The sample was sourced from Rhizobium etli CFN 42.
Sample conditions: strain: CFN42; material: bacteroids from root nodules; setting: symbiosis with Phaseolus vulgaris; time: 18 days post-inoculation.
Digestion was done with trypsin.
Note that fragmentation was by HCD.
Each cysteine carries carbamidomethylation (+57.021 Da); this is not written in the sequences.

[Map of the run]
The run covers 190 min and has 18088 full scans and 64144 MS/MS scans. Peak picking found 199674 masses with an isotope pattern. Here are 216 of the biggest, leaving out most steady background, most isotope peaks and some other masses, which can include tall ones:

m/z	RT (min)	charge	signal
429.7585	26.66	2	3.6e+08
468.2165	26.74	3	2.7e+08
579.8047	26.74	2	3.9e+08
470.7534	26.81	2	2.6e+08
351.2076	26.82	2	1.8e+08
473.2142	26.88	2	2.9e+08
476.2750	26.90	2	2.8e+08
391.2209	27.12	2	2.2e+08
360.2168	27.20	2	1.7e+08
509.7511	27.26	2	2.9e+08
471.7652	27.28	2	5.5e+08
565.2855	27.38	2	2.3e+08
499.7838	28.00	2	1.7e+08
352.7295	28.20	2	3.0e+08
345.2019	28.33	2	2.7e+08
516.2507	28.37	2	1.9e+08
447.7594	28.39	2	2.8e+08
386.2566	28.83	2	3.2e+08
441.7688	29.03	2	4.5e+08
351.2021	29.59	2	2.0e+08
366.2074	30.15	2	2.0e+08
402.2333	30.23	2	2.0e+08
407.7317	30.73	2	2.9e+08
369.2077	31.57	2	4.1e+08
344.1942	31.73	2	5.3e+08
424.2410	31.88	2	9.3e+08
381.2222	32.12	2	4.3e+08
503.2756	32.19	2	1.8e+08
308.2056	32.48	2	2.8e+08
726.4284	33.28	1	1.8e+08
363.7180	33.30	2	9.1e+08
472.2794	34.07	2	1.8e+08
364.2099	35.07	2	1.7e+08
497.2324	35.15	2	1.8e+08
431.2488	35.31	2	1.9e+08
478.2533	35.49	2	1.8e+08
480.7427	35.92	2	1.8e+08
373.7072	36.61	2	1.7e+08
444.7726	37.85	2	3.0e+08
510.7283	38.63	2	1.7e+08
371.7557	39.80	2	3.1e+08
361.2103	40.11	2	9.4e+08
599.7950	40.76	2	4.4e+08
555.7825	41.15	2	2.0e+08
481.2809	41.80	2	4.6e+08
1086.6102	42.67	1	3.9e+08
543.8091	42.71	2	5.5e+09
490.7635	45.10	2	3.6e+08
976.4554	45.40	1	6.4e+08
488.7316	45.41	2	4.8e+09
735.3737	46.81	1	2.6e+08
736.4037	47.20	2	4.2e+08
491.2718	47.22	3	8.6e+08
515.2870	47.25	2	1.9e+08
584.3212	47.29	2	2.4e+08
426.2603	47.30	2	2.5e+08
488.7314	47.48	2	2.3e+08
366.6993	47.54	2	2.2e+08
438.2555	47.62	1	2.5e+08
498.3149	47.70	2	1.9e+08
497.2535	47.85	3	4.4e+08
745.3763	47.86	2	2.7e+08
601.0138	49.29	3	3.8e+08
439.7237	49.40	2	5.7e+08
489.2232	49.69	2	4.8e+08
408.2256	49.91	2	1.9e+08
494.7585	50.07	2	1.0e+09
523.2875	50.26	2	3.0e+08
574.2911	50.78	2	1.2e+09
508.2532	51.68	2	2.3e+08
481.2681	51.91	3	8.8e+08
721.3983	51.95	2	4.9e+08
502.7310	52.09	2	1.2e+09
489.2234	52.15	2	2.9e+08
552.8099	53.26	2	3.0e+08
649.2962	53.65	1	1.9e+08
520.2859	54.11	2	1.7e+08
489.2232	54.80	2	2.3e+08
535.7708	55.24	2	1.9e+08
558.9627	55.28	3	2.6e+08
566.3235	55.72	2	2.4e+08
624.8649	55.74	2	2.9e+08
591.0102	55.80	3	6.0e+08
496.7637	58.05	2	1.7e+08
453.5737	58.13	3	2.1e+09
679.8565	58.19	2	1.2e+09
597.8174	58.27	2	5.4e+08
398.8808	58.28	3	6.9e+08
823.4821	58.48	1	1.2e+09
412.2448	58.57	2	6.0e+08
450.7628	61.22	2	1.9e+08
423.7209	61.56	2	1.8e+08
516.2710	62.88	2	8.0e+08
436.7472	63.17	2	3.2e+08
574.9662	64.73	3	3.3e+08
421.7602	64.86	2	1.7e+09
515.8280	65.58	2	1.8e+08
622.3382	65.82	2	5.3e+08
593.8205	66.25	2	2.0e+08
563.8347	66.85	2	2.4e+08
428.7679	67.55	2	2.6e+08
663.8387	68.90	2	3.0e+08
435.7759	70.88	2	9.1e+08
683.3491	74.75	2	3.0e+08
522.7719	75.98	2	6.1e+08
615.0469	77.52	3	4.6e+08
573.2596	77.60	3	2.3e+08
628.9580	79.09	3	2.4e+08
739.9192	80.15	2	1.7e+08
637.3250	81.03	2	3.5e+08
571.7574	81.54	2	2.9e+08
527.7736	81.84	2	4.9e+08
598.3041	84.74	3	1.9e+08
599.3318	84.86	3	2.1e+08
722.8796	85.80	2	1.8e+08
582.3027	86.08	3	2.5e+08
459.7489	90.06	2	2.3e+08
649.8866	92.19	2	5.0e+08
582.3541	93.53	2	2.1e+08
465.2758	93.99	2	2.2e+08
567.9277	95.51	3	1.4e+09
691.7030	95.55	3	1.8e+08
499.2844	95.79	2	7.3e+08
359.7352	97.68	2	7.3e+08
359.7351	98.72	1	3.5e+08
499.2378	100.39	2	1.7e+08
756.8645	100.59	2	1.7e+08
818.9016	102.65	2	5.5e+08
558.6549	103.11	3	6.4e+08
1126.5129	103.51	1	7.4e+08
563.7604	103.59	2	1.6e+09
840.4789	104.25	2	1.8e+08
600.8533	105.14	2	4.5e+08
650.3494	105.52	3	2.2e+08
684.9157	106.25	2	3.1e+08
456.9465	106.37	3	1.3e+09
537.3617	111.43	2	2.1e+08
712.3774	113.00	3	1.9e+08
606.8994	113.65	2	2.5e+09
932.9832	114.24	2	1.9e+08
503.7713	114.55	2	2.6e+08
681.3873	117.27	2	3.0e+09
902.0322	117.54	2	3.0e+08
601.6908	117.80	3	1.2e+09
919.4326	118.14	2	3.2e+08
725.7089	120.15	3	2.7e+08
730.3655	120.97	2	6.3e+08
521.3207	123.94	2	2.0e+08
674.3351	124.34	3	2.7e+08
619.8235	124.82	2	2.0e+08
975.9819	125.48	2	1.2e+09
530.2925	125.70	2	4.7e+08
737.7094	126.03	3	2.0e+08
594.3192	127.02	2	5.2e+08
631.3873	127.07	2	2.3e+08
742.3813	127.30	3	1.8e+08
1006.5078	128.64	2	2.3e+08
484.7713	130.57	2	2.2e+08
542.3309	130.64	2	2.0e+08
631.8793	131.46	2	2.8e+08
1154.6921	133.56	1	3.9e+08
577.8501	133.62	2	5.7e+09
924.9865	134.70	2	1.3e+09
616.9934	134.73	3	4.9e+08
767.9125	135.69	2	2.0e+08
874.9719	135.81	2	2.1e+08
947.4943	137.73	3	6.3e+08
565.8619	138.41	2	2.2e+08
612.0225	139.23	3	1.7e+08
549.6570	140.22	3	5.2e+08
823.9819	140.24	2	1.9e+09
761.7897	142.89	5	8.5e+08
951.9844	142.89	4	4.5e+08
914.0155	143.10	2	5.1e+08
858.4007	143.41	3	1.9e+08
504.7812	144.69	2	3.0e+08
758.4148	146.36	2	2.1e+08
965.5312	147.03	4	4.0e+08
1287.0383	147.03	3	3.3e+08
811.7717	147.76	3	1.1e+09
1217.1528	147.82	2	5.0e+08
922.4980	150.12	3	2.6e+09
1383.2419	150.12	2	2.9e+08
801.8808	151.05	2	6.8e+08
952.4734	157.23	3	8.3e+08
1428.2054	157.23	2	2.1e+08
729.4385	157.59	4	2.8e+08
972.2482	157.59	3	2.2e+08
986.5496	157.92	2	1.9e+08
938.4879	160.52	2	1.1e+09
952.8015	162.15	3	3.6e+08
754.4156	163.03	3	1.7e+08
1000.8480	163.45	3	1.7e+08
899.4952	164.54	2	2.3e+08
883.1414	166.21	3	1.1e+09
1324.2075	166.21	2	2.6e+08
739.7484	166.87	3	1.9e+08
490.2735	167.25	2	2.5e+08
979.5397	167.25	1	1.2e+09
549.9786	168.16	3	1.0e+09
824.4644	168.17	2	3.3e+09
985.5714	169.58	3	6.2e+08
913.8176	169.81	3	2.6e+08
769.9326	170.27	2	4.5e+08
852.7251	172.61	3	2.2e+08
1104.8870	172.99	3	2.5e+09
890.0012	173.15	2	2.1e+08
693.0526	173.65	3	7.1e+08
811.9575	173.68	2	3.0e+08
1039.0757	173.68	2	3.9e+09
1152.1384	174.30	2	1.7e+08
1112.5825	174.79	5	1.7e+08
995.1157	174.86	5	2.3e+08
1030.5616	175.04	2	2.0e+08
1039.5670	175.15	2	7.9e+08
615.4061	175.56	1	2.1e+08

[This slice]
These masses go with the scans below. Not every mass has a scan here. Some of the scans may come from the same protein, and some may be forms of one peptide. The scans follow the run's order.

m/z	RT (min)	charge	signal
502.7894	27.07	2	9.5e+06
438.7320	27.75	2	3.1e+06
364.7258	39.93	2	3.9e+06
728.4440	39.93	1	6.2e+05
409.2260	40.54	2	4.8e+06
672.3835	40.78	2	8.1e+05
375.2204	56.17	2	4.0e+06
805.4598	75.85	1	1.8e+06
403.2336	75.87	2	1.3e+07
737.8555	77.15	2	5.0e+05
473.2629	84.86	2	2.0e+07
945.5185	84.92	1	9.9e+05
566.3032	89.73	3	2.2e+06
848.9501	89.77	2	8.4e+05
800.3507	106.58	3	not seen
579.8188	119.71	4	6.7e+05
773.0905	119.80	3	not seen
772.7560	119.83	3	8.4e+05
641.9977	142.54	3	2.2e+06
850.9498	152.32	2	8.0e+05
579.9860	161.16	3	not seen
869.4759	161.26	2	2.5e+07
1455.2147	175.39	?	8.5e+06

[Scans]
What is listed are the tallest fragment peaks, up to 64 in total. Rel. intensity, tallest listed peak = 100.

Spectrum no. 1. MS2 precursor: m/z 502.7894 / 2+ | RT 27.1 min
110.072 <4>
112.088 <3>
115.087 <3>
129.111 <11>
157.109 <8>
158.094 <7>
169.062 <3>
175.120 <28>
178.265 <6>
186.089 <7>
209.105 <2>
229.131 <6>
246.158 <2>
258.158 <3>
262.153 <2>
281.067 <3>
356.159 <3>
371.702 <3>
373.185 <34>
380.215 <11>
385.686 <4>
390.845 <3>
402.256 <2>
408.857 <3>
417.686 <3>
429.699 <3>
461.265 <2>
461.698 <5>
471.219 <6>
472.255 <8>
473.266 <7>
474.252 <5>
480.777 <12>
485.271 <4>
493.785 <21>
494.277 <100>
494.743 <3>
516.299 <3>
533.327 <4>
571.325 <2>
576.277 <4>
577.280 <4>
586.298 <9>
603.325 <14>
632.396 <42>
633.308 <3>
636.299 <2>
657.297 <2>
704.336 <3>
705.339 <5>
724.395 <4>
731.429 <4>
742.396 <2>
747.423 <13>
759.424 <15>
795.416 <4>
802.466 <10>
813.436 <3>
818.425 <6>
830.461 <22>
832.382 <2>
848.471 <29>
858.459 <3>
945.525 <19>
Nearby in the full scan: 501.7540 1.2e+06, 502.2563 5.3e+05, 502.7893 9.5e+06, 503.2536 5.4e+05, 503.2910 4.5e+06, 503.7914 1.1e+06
Putative IDs: unassigned

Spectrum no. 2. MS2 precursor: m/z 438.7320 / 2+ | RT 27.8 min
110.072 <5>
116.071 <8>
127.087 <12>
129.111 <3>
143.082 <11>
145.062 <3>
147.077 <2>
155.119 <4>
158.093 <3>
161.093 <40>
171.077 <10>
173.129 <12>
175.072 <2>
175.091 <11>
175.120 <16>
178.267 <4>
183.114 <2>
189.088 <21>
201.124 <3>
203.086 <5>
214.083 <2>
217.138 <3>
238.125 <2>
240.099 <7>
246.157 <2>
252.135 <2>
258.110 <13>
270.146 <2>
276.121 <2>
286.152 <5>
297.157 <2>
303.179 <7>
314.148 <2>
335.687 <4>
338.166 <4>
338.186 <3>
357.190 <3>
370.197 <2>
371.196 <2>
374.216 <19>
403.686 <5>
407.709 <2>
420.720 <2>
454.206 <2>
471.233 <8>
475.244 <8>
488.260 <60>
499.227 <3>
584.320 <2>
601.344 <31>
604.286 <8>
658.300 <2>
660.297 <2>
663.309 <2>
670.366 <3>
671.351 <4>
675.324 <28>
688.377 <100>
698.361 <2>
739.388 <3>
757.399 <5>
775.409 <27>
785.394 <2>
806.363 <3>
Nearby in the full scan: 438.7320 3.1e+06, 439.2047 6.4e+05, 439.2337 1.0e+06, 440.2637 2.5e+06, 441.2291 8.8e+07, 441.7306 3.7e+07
Putative IDs:
#1 TSSLNAQR, probability 0.99
Assignments:
688.377 y(6)
488.260 y(4)
161.093 a(2)
601.344 y(5)
775.409 y(7)
189.088 b(2)
374.216 y(3)
175.120 y(1)
258.110 b(3)-H2O
173.129 int(SL-CO)
171.077 b(2)-H2O
471.233 y(4)-NH3
303.179 y(2)
286.152 y(2)-NH3
757.399 y(7)-H2O
335.687 y(6)-H2O²⁺
671.351 y(6)-NH3
670.366 y(6)-H2O
201.124 int(SL)
357.190 y(3)-NH3
158.093 y(1)-NH3
175.072 int(SS)
276.121 b(3)
371.196 b(4)-H2O
584.320 y(5)-NH3
183.114 int(SL-H2O)
147.077 int(SS-CO)
314.148 int(NAQ)

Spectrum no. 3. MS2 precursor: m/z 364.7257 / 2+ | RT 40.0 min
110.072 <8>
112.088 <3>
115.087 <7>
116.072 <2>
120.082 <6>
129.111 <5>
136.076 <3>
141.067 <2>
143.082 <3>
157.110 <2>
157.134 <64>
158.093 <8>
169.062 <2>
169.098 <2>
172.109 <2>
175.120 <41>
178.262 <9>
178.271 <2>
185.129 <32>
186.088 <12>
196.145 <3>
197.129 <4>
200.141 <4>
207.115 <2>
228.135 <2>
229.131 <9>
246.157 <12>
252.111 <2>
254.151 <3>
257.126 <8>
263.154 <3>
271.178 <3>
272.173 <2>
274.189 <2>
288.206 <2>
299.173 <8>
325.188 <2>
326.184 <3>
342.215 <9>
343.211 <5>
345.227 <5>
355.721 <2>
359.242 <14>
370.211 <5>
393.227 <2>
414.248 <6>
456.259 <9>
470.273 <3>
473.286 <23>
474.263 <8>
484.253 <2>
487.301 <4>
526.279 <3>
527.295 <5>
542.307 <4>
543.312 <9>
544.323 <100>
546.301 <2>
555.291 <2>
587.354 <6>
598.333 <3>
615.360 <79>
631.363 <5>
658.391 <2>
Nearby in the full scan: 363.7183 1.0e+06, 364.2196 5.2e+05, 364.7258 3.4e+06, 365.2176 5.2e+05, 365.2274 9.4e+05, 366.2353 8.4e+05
Putative IDs:
#1 LAANIAR, probability 0.99
Assignments:
544.323 y(5)
615.360 y(6)
157.134 a(2)
175.120 y(1)
185.129 b(2)
473.286 y(4)
359.242 y(3)
246.157 y(2)
186.088 int(AN)
342.215 y(3)-NH3
229.131 y(2)-NH3
456.259 y(4)-NH3
299.173 int(ANI)
158.093 y(1)-NH3
257.126 int(AAN)
115.087 int(AA-CO)
370.211 b(4)
527.295 y(5)-NH3
200.141 int(NI-CO)
598.333 y(6)-NH3
143.082 int(AA)
112.088 immonium R-NH3
157.110 y(1)-H2O
228.135 int(NI)
355.721 p-H2O²⁺

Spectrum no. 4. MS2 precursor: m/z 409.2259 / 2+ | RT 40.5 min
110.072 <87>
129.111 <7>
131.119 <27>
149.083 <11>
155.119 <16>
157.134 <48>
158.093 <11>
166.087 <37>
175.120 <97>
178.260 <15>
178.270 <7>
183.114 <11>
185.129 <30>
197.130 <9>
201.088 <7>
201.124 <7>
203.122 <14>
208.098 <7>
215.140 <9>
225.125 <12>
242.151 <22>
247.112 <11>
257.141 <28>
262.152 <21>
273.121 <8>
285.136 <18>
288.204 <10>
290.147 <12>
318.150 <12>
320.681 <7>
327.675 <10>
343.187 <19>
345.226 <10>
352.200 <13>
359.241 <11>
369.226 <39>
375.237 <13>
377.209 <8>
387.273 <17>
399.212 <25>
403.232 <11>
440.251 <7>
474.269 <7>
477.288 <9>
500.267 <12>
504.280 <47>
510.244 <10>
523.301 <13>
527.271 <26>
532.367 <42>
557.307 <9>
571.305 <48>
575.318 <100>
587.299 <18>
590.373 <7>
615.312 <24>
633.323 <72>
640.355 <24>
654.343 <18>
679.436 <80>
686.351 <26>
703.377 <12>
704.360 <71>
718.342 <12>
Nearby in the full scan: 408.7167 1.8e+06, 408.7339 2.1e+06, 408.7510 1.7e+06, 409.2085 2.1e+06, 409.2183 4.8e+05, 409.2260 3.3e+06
Putative IDs:
#1 IAETLDR, probability 0.65
#2 LAETIDR, probability 0.35
Assignments, taking the likeliest candidate:
175.120 y(1)
633.323 y(5)
704.360 y(6)
157.134 a(2)
504.280 y(4)
185.129 b(2)
686.351 y(6)-H2O
615.312 y(5)-H2O
290.147 y(2)
403.232 y(3)
158.093 y(1)-NH3
273.121 y(2)-NH3
Likely also present: VM(ox)AMPPR, charge 2, m/z 409.21; its peaks: b(2) 247.112, b(3) 318.150, y(3) 369.226, y(4) 500.267, y(5) 571.305, y(6) 718.342

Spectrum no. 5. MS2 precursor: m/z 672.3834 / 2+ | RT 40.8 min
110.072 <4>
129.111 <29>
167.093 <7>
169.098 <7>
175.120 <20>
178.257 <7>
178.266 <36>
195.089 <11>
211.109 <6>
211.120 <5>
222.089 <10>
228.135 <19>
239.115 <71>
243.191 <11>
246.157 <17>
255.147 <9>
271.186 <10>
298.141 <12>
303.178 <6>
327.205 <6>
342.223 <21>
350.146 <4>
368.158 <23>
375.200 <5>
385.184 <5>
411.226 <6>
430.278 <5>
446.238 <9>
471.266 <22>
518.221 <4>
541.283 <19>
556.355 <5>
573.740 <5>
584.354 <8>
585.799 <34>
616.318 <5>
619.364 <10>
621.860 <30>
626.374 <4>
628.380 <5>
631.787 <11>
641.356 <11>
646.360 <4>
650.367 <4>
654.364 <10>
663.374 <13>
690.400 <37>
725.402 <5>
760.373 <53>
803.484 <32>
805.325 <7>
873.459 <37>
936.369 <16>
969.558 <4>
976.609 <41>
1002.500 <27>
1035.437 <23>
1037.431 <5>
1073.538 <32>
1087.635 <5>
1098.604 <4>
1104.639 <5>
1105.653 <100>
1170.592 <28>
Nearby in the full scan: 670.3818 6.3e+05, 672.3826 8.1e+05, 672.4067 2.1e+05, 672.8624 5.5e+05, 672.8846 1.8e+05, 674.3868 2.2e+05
Putative IDs:
#1 GGIVTRVEDVAAR isolated at M+1, probability 0.50
Assignments:
175.120 y(1)
228.135 b(3)
246.157 y(2)
584.354 b(6)
327.205 b(4)
556.355 a(6)
1098.604 y(10)-NH3

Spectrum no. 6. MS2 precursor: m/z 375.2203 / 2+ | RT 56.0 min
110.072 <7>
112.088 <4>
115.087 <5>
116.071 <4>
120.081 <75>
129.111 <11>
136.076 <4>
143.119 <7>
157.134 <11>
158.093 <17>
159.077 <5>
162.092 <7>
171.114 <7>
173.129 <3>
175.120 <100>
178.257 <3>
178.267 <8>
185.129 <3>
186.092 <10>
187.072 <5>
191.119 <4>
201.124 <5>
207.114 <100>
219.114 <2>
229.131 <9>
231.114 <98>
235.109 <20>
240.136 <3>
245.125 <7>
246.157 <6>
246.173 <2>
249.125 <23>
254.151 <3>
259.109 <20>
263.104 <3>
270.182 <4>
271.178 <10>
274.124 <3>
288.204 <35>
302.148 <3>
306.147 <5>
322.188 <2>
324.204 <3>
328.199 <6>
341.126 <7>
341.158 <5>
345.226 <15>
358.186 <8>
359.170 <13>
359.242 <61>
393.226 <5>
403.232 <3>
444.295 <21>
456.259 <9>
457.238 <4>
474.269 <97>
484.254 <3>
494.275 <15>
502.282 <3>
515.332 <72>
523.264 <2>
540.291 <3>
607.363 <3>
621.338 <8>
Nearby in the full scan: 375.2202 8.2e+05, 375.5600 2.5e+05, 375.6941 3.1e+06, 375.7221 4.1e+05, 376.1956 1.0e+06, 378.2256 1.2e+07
Putative IDs:
#1 SFAVVAR, probability 0.98
Assignments:
175.120 y(1)
207.114 a(2)
120.081 immonium F
515.332 y(5)
444.295 y(4)
235.109 b(2)
158.093 y(1)-NH3
345.226 y(3)
229.131 y(2)-NH3
171.114 int(AV)
143.119 int(AV-CO)
246.157 y(2)
328.199 y(3)-NH3
306.147 b(3)
191.119 int(FA-CO)
270.182 int(AVV)
112.088 immonium R-NH3
219.114 int(FA)

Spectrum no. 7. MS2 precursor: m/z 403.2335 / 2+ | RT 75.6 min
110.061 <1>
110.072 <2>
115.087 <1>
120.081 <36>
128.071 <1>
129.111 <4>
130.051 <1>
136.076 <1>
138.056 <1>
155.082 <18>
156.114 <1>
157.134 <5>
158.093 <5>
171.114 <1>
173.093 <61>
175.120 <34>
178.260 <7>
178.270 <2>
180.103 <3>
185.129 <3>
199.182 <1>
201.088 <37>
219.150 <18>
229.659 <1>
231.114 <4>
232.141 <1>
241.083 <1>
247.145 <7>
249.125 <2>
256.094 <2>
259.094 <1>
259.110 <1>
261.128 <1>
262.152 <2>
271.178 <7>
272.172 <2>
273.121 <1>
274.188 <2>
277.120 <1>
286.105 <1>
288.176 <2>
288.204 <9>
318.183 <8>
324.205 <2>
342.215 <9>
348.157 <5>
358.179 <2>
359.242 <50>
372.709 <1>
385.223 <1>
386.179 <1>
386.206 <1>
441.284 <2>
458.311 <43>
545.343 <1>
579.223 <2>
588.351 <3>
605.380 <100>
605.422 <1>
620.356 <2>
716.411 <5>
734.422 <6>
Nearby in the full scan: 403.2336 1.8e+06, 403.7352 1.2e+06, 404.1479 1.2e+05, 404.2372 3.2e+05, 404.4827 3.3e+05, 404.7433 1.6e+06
Putative IDs:
#1 AEFVALR, probability 0.99
Assignments:
605.380 y(5)
173.093 a(2)
359.242 y(3)
458.311 y(4)
201.088 b(2)
120.081 immonium F
175.120 y(1)
219.150 int(FV-CO)
342.215 y(3)-NH3
288.204 y(2)
318.183 int(FVA)
271.178 y(2)-NH3
247.145 int(FV)
734.422 y(6)
158.093 y(1)-NH3
348.157 b(3)
716.411 y(6)-H2O
157.134 int(AL-CO)
588.351 y(5)-NH3
185.129 int(AL)
249.125 int(EF-CO)
441.284 y(4)-NH3
259.110 int(EF-H2O)
229.659 y(4)²⁺
171.114 int(VA)
277.120 int(EF)

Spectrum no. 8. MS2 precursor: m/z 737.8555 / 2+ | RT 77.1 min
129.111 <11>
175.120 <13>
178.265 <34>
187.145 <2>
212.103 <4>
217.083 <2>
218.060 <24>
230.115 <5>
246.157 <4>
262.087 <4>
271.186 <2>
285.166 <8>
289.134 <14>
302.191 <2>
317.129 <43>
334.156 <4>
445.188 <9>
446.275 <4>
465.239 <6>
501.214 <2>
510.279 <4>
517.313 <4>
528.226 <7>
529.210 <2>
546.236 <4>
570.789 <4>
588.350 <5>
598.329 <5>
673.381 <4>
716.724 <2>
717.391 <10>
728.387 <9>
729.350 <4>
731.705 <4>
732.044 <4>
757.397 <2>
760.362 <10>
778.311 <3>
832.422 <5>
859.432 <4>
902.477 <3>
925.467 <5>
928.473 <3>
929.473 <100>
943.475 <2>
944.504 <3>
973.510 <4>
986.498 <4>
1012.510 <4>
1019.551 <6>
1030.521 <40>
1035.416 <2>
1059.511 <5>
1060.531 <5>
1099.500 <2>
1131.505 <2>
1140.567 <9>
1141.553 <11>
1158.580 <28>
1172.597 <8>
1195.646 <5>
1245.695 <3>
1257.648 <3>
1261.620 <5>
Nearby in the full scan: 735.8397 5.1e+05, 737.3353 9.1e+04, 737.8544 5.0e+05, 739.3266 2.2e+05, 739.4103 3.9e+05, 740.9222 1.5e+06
Putative IDs:
#1 CGVQTPDEAASLAR, probability 0.99
Assignments:
929.473 y(9)
317.129 b(3)
1030.521 y(10)
1158.580 y(11)
218.060 b(2)
289.134 a(3)
175.120 y(1)
1141.553 y(11)-NH3
717.391 y(7)
1140.567 y(11)-H2O
445.188 b(4)
528.226 b(5)-H2O
465.239 y(9)²⁺
832.422 y(8)
588.350 y(6)
230.115 int(QT)
446.275 y(4)
517.313 y(5)
1012.510 y(10)-H2O
212.103 int(QT-H2O)
570.789 y(11)-H2O²⁺
546.236 b(5)
246.157 y(2)
1257.648 y(12)
529.210 b(5)-NH3

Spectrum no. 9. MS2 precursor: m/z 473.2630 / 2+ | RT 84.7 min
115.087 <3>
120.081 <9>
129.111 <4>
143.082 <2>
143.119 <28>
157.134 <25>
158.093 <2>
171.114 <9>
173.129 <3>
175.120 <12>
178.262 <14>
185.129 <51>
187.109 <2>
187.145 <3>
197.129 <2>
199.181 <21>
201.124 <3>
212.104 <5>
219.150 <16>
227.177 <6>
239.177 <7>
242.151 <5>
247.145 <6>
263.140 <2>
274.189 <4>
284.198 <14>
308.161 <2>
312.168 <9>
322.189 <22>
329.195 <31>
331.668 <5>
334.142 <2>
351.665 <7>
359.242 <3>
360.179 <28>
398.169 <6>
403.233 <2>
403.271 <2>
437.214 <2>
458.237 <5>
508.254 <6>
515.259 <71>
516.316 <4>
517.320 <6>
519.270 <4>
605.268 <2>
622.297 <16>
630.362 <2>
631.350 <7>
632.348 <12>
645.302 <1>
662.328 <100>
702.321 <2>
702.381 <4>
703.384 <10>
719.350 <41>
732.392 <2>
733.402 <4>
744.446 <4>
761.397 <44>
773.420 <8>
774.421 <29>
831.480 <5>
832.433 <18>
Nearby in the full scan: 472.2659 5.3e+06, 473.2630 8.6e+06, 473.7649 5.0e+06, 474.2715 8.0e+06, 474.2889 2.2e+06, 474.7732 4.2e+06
Putative IDs:
#1 LAVFGEPGR, probability 0.99
Assignments:
662.328 y(6)
515.259 y(5)
185.129 b(2)
761.397 y(7)
329.195 y(3)
157.134 a(2)
832.433 y(8)
219.150 int(VF-CO)
284.198 b(3)
175.120 y(1)
312.168 y(3)-NH3
120.081 immonium F
247.145 int(VF)
458.237 y(4)
331.668 y(6)²⁺
158.093 y(1)-NH3
334.142 int(FGE)
645.302 y(6)-NH3
Likely also present: GIAADIEVR, charge 2, m/z 472.27; its peaks: b(2) 171.114, b(3) 242.151, y(2) 274.189, y(3) 403.233, y(4) 516.316, y(6) 702.381, y(7) 773.420

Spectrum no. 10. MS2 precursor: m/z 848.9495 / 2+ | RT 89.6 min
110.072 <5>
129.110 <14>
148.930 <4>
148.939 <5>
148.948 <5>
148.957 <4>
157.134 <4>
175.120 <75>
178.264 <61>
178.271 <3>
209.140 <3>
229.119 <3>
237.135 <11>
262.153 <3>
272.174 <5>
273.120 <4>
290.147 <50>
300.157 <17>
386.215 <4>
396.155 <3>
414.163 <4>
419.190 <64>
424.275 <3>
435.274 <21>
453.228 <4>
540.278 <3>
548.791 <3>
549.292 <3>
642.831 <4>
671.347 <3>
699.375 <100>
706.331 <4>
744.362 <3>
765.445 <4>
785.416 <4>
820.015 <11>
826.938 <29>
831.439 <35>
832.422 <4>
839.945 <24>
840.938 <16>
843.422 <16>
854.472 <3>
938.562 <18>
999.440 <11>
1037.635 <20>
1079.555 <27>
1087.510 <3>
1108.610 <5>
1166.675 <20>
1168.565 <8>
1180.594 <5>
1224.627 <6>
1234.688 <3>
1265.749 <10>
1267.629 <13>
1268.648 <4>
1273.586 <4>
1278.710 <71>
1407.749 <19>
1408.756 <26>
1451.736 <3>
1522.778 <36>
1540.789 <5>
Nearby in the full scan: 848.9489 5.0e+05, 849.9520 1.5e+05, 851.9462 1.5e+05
Putative IDs:
#1 IADLSTPRPVIDEDR, probability 0.99
Assignments:
699.375 y(12)²⁺
175.120 y(1)
1278.710 b(12)
419.190 y(3)
290.147 y(2)
1522.778 b(14)
1079.555 y(9)-NH3
1408.756 b(13) iso1
839.945 p-H2O²⁺
1407.749 b(13)
300.157 b(3)
843.422 y(7)
1267.629 y(11)-NH3
1180.594 y(10)-NH3
157.134 a(2)
273.120 y(2)-NH3
642.831 y(11)²⁺
854.472 b(8)
549.292 y(9)²⁺ iso1
548.791 y(9)²⁺
229.119 int(DL)
540.278 y(9)-NH3²⁺

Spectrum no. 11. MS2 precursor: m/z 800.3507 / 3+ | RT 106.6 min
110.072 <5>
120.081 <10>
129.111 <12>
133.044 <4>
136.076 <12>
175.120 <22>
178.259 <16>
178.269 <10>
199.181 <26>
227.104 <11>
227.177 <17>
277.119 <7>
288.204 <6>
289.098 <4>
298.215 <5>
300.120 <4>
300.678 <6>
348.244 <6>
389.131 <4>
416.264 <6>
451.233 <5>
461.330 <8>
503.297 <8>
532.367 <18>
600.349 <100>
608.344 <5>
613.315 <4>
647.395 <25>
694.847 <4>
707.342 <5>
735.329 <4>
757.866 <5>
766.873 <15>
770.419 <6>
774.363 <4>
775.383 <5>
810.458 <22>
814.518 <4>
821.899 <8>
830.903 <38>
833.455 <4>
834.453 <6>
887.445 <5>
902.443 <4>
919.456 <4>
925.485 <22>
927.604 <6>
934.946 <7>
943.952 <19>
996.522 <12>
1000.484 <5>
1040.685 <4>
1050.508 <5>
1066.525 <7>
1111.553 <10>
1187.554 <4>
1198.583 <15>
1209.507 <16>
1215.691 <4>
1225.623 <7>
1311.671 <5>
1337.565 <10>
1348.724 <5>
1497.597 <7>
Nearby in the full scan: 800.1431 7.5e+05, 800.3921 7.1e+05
Putative IDs: unassigned

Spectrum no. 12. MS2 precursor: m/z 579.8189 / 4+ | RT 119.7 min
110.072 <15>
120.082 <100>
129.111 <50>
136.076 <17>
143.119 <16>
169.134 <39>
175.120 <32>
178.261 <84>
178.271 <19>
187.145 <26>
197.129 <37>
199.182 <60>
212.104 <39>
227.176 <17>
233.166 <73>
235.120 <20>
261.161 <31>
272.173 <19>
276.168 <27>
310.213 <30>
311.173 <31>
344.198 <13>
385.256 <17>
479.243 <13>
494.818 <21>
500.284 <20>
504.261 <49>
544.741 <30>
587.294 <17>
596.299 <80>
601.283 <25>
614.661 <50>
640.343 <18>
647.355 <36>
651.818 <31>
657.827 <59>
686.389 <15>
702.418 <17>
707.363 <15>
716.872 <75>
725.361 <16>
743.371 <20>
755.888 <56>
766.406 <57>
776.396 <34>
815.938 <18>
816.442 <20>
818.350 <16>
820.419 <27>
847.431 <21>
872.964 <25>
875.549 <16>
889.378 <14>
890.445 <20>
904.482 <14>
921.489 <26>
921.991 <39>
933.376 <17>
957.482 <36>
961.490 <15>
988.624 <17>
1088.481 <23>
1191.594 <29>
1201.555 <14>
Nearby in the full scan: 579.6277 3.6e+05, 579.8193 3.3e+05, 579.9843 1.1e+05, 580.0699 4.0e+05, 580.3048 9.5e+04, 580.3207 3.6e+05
Putative IDs:
#1 FLTLPNVVLQPHHGSGTIETR, probability 0.99
Assignments:
120.082 immonium F
596.299 y(11)²⁺
716.872 y(13)²⁺
233.166 a(2)
766.406 y(14)²⁺
614.661 y(17)³⁺
921.991 y(17)²⁺ iso1
212.104 int(PN)
957.482 y(9)
175.120 y(1)
651.818 y(12)-NH3²⁺
311.173 int(PNV)
261.161 b(2)
1191.594 y(11)
276.168 y(2)
820.419 y(8)
921.489 y(17)²⁺
872.964 y(16)²⁺
816.442 y(15)²⁺ iso1
235.120 int(PH)
500.284 y(4)-H2O
815.938 y(15)²⁺
587.294 y(11)-H2O²⁺
686.389 b(6)
110.072 immonium H
479.243 y(9)²⁺
344.198 b(3)-H2O
Likely also present: LREGEASFAEFDLPR, charge 3, m/z 579.63; its peaks: y(2) 272.173, y(3) 385.256, y(5) 647.355, b(7) 743.371, y(6) 776.396, y(7) 847.431, b(8) 890.445

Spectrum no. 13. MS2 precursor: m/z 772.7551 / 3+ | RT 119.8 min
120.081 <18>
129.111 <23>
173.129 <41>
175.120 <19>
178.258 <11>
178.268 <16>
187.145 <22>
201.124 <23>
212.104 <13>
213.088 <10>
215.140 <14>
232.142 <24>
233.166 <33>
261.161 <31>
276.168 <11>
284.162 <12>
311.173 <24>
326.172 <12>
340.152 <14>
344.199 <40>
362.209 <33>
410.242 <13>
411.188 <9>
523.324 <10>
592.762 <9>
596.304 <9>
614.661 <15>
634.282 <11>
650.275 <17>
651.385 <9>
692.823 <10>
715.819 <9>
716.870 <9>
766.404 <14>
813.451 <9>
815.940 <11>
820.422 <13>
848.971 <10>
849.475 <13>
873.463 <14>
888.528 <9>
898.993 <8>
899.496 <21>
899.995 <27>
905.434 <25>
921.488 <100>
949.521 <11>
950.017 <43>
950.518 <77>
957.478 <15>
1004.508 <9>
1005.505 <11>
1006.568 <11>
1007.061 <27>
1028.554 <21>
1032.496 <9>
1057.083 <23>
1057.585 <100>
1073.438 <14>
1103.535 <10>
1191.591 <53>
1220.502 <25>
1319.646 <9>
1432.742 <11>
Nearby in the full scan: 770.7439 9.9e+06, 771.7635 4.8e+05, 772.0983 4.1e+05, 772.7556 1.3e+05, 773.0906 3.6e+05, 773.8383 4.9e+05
Same neutral mass as scan 12, in a different charge state and at about the same time. The peaks in common include that scan's y(8), y(9), y(11), y(11)²⁺, y(13)²⁺, y(14)²⁺, y(15)²⁺ and y(17)²⁺.
Putative IDs:
#1 FLTLPNVVLQPHHGSGTIETR, probability 0.99
Assignments:
921.488 y(17)²⁺
1191.591 y(11)
344.199 b(3)-H2O
362.209 b(3)
233.166 a(2)
261.161 b(2)
899.995 b(17)²⁺
311.173 int(PNV)
1028.554 y(19)²⁺
175.120 y(1)
120.081 immonium F
957.478 y(9)
766.404 y(14)²⁺
820.422 y(8)
410.242 int(PNVV)
276.168 y(2)
1432.742 y(13)
815.940 y(15)²⁺
523.324 int(PNVVL)
716.870 y(13)²⁺
651.385 int(PNVVLQ)
1319.646 y(12)
596.304 y(11)²⁺

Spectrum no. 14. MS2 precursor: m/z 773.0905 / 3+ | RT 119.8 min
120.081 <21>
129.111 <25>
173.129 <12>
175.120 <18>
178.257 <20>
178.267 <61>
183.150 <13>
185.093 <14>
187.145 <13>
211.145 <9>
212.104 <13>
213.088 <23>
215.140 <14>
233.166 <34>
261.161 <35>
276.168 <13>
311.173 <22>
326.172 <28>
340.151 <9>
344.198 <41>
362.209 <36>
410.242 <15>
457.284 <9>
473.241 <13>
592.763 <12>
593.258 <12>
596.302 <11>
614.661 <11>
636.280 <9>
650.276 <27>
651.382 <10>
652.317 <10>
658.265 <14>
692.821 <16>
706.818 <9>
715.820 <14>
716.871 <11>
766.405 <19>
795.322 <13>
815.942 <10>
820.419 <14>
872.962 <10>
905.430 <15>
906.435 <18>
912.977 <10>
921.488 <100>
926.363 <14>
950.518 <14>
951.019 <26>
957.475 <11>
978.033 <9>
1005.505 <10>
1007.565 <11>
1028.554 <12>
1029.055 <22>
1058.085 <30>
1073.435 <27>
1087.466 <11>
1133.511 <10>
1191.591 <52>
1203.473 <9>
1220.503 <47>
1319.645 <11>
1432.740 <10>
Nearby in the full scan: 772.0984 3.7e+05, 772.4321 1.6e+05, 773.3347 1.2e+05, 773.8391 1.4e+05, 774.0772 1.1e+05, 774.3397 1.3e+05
Putative IDs:
#1 FLTLPNVVLQPHHGSGTIETR isolated at M+1, probability 0.99
Assignments:
921.488 y(17)²⁺
1191.591 y(11)
344.198 b(3)-H2O
362.209 b(3)
261.161 b(2)
233.166 a(2)
1029.055 y(19)²⁺ iso1
311.173 int(PNV)
120.081 immonium F
766.405 y(14)²⁺
175.120 y(1)
410.242 int(PNVV)
820.419 y(8)
215.140 int(LT)
183.150 int(LP-CO)
212.104 int(PN)
276.168 y(2)
187.145 int(LT-CO)
1028.554 y(19)²⁺
716.871 y(13)²⁺
957.475 y(9)
596.302 y(11)²⁺
1319.645 y(12)
651.382 int(PNVVLQ)
1432.740 y(13)
912.977 y(17)-NH3²⁺
815.942 y(15)²⁺
872.962 y(16)²⁺
211.145 int(LP)
457.284 b(4)-H2O
978.033 y(18)²⁺

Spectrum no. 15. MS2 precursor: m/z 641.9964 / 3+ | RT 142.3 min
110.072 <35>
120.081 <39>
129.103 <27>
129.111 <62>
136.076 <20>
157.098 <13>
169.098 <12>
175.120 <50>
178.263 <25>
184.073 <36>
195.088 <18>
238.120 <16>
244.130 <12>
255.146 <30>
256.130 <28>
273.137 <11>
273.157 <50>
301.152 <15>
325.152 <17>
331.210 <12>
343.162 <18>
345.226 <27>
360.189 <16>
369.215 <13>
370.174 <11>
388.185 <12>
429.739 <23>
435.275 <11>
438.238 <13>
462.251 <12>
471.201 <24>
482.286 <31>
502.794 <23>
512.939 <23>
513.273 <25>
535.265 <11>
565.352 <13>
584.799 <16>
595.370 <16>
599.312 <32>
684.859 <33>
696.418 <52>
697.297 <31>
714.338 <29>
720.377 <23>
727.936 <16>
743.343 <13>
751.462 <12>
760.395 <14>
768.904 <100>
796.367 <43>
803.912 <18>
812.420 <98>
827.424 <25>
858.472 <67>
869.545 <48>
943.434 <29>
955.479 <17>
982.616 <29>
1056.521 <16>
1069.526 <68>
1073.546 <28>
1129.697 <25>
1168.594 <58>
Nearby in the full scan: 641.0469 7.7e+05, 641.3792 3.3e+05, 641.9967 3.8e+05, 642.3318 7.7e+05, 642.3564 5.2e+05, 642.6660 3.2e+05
Putative IDs:
#1 GSGVSPASIVNQIDHMGVR, probability 0.99
Assignments:
768.904 y(14)²⁺
812.420 y(15)²⁺
1069.526 y(9)
1168.594 y(10)
273.157 a(4)
175.120 y(1)
184.073 b(3)-H2O
110.072 immonium H
684.859 y(12)²⁺
599.312 y(5)
714.338 y(6)
256.130 int(SPA)
129.103 int(GV-CO)
827.424 y(7)
720.377 y(13)²⁺
803.912 y(15)-NH3²⁺
343.162 int(SPAS)
955.479 y(8)
584.799 y(10)²⁺
238.120 int(SPA-H2O)
360.189 a(5)
301.152 b(4)
760.395 y(14)-NH3²⁺
369.215 int(PASI)
157.098 int(GV)
331.210 y(3)
388.185 b(5)
169.098 int(PA)
244.130 int(SGV)
462.251 y(4)
370.174 b(5)-H2O
535.265 y(9)²⁺

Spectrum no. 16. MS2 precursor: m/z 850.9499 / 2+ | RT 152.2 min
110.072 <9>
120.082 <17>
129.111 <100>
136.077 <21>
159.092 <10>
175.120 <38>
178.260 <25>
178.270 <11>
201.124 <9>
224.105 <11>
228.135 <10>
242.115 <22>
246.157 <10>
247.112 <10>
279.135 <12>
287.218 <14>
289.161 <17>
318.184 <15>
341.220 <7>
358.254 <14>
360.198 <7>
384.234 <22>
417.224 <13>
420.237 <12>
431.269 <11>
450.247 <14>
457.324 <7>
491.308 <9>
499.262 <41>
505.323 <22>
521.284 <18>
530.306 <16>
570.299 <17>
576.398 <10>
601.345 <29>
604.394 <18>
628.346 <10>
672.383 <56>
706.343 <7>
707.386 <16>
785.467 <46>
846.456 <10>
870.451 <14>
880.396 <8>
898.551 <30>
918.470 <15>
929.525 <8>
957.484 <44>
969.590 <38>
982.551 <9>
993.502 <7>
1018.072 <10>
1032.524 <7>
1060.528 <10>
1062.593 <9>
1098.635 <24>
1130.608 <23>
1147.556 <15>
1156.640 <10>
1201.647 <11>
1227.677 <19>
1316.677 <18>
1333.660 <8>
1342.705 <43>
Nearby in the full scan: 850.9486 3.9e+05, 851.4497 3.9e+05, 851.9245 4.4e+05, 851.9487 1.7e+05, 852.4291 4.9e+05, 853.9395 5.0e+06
Putative IDs:
#1 GTTVDEEALIAALQNR, probability 0.99
Assignments:
672.383 y(6)
785.467 y(7)
1342.705 y(12)
969.590 y(9)
175.120 y(1)
898.551 y(8)
601.345 y(5)
1098.635 y(10)
242.115 b(3)-H2O
1227.677 y(11)
289.161 y(2)
530.306 y(4)
417.224 y(3)

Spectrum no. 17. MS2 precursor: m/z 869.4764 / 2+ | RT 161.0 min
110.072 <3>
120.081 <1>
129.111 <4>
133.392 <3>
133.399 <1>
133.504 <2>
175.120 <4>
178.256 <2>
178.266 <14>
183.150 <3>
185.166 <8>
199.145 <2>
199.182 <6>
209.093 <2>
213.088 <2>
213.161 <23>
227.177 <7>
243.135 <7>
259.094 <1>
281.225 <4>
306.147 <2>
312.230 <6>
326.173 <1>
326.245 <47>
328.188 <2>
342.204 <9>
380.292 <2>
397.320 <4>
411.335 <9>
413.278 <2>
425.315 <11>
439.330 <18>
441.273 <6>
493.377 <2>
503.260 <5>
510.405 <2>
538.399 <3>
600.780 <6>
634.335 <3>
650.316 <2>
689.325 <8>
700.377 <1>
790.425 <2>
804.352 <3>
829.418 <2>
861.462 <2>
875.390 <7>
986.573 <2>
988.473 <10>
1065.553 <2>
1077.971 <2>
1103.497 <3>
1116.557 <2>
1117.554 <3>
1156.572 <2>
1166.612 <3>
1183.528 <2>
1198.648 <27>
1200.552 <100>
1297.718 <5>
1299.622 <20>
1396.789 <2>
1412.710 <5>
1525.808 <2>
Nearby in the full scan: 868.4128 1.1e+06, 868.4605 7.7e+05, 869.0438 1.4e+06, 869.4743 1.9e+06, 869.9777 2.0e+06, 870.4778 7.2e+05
Putative IDs:
#1 LVLIVPDIADADEQAR, probability 0.99
Assignments:
1200.552 y(11)
326.245 b(3)
213.161 b(2)
1299.622 y(12)
439.330 b(4)
425.315 int(VLIV)
988.473 y(9)
411.335 a(4)
689.325 y(6)
185.166 a(2)
875.390 y(8)
227.177 int(LI)
600.780 y(11)²⁺
199.182 int(LI-CO)
1412.710 y(13)
503.260 y(4)
175.120 y(1)
804.352 y(7)
1103.497 y(10)
538.399 b(5)
213.088 int(PD)
650.316 y(12)²⁺
1183.528 y(11)-NH3
510.405 a(5)
326.173 int(PDI)

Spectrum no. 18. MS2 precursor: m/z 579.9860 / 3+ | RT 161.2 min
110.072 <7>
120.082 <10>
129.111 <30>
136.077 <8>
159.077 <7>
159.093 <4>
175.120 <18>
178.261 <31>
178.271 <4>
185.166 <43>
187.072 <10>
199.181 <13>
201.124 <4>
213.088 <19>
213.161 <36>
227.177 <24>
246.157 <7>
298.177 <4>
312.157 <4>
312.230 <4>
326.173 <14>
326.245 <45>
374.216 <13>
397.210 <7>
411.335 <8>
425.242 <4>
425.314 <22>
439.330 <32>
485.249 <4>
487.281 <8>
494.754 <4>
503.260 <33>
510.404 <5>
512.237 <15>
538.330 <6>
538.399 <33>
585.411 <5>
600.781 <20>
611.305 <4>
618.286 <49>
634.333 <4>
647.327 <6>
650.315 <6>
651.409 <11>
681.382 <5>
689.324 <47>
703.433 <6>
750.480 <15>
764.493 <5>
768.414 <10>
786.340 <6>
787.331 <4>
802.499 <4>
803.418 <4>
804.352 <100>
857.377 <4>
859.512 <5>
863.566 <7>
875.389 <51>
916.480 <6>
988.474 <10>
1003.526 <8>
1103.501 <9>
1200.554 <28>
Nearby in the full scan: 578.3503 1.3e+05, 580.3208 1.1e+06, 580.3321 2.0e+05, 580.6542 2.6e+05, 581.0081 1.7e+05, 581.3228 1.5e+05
Same neutral mass as scan 17, in a different charge state and at about the same time. Shared peaks include that scan's y(6), y(7), y(8), y(9), y(10), y(11), y(11)²⁺ and y(12)²⁺.
Putative IDs:
#1 LVLIVPDIADADEQAR, probability 0.99
Assignments:
804.352 y(7)
875.389 y(8)
618.286 y(5)
689.324 y(6)
326.245 b(3)
185.166 a(2)
213.161 b(2)
503.260 y(4)
538.399 b(5)
439.330 b(4)
1200.554 y(11)
227.177 int(LI)
425.314 int(VLIV)
600.781 y(11)²⁺
213.088 int(PD)
175.120 y(1)
750.480 b(7)
512.237 int(PDIAD)
326.173 int(PDI)
374.216 y(3)
199.181 int(LI-CO)
187.072 int(AD)
988.474 y(9)
1103.501 y(10)
411.335 a(4)
246.157 y(2)
159.077 int(AD-CO)
397.210 int(PDIA)
863.566 b(8)
650.315 y(12)²⁺
786.340 y(7)-H2O
510.404 a(5)
857.377 y(8)-H2O
485.249 y(4)-H2O
312.157 int(VPD)
425.242 int(IVPD)
787.331 y(7)-NH3

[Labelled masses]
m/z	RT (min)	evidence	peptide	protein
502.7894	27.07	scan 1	no label	-
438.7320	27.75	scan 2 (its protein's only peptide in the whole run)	TSSLNAQR	potG (rests on one peptide)
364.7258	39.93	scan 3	LAANIAR	Amino acid processing protein (Q2K122)
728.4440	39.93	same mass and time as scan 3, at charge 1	LAANIAR	Amino acid processing protein (Q2K122)
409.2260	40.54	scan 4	IAETLDR (I or L uncertain)	a variant or close relative of Amino acid processing protein (Q2K122)
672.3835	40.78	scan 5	GGIVTRVEDVAAR isolated at M+1 (only a guess)	Amino acid processing protein (Q2K122), if the peptide is right
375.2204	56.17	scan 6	SFAVVAR	Amino acid processing protein (Q2K122)
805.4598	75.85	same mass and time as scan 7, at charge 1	AEFVALR	thiEch
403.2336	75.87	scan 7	AEFVALR	thiEch
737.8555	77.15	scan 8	CGVQTPDEAASLAR	Amino acid processing protein (Q2K122)
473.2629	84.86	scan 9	LAVFGEPGR	thiEch
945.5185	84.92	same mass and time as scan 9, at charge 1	LAVFGEPGR	thiEch
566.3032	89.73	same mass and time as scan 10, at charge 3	IADLSTPRPVIDEDR	Amino acid processing protein (Q2K122)
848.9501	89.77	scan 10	IADLSTPRPVIDEDR	Amino acid processing protein (Q2K122)
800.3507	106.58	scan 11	no label	-
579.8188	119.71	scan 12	FLTLPNVVLQPHHGSGTIETR	Probable D-2-hydroxyacid dehydrogensase protein (Q2K1I6)
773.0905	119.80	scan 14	FLTLPNVVLQPHHGSGTIETR isolated at M+1	Probable D-2-hydroxyacid dehydrogensase protein (Q2K1I6)
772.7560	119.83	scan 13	FLTLPNVVLQPHHGSGTIETR	Probable D-2-hydroxyacid dehydrogensase protein (Q2K1I6)
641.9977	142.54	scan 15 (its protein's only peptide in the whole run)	GSGVSPASIVNQIDHMGVR	Probable ABC transporter, permease protein (Q2K7Q7) (rests on one peptide)
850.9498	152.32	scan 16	GTTVDEEALIAALQNR	Probable D-2-hydroxyacid dehydrogensase protein (Q2K1I6)
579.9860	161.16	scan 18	LVLIVPDIADADEQAR	thiEch
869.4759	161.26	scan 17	LVLIVPDIADADEQAR	thiEch
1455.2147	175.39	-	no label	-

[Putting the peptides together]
- Scans 3, 4, 6, 8 and 10: 5 peptides of Amino acid processing protein (RHE_PE00381, Q2K122) or of its close relatives. Scan 5 may belong here too.
- Scans 7, 9, 17 and 18: 3 peptides of Thiamine-phosphate pyrophosphorylase protein (thiEch, Q2K4F3). These scans cover residues 40-55 and 211-226 of its 247 residues.
- Scans 12, 13, 14 and 16: 2 peptides of Probable D-2-hydroxyacid dehydrogensase protein (RHE_PC00143, Q2K1I6). These scans cover residues 217-232 and 252-272 of its 297 residues.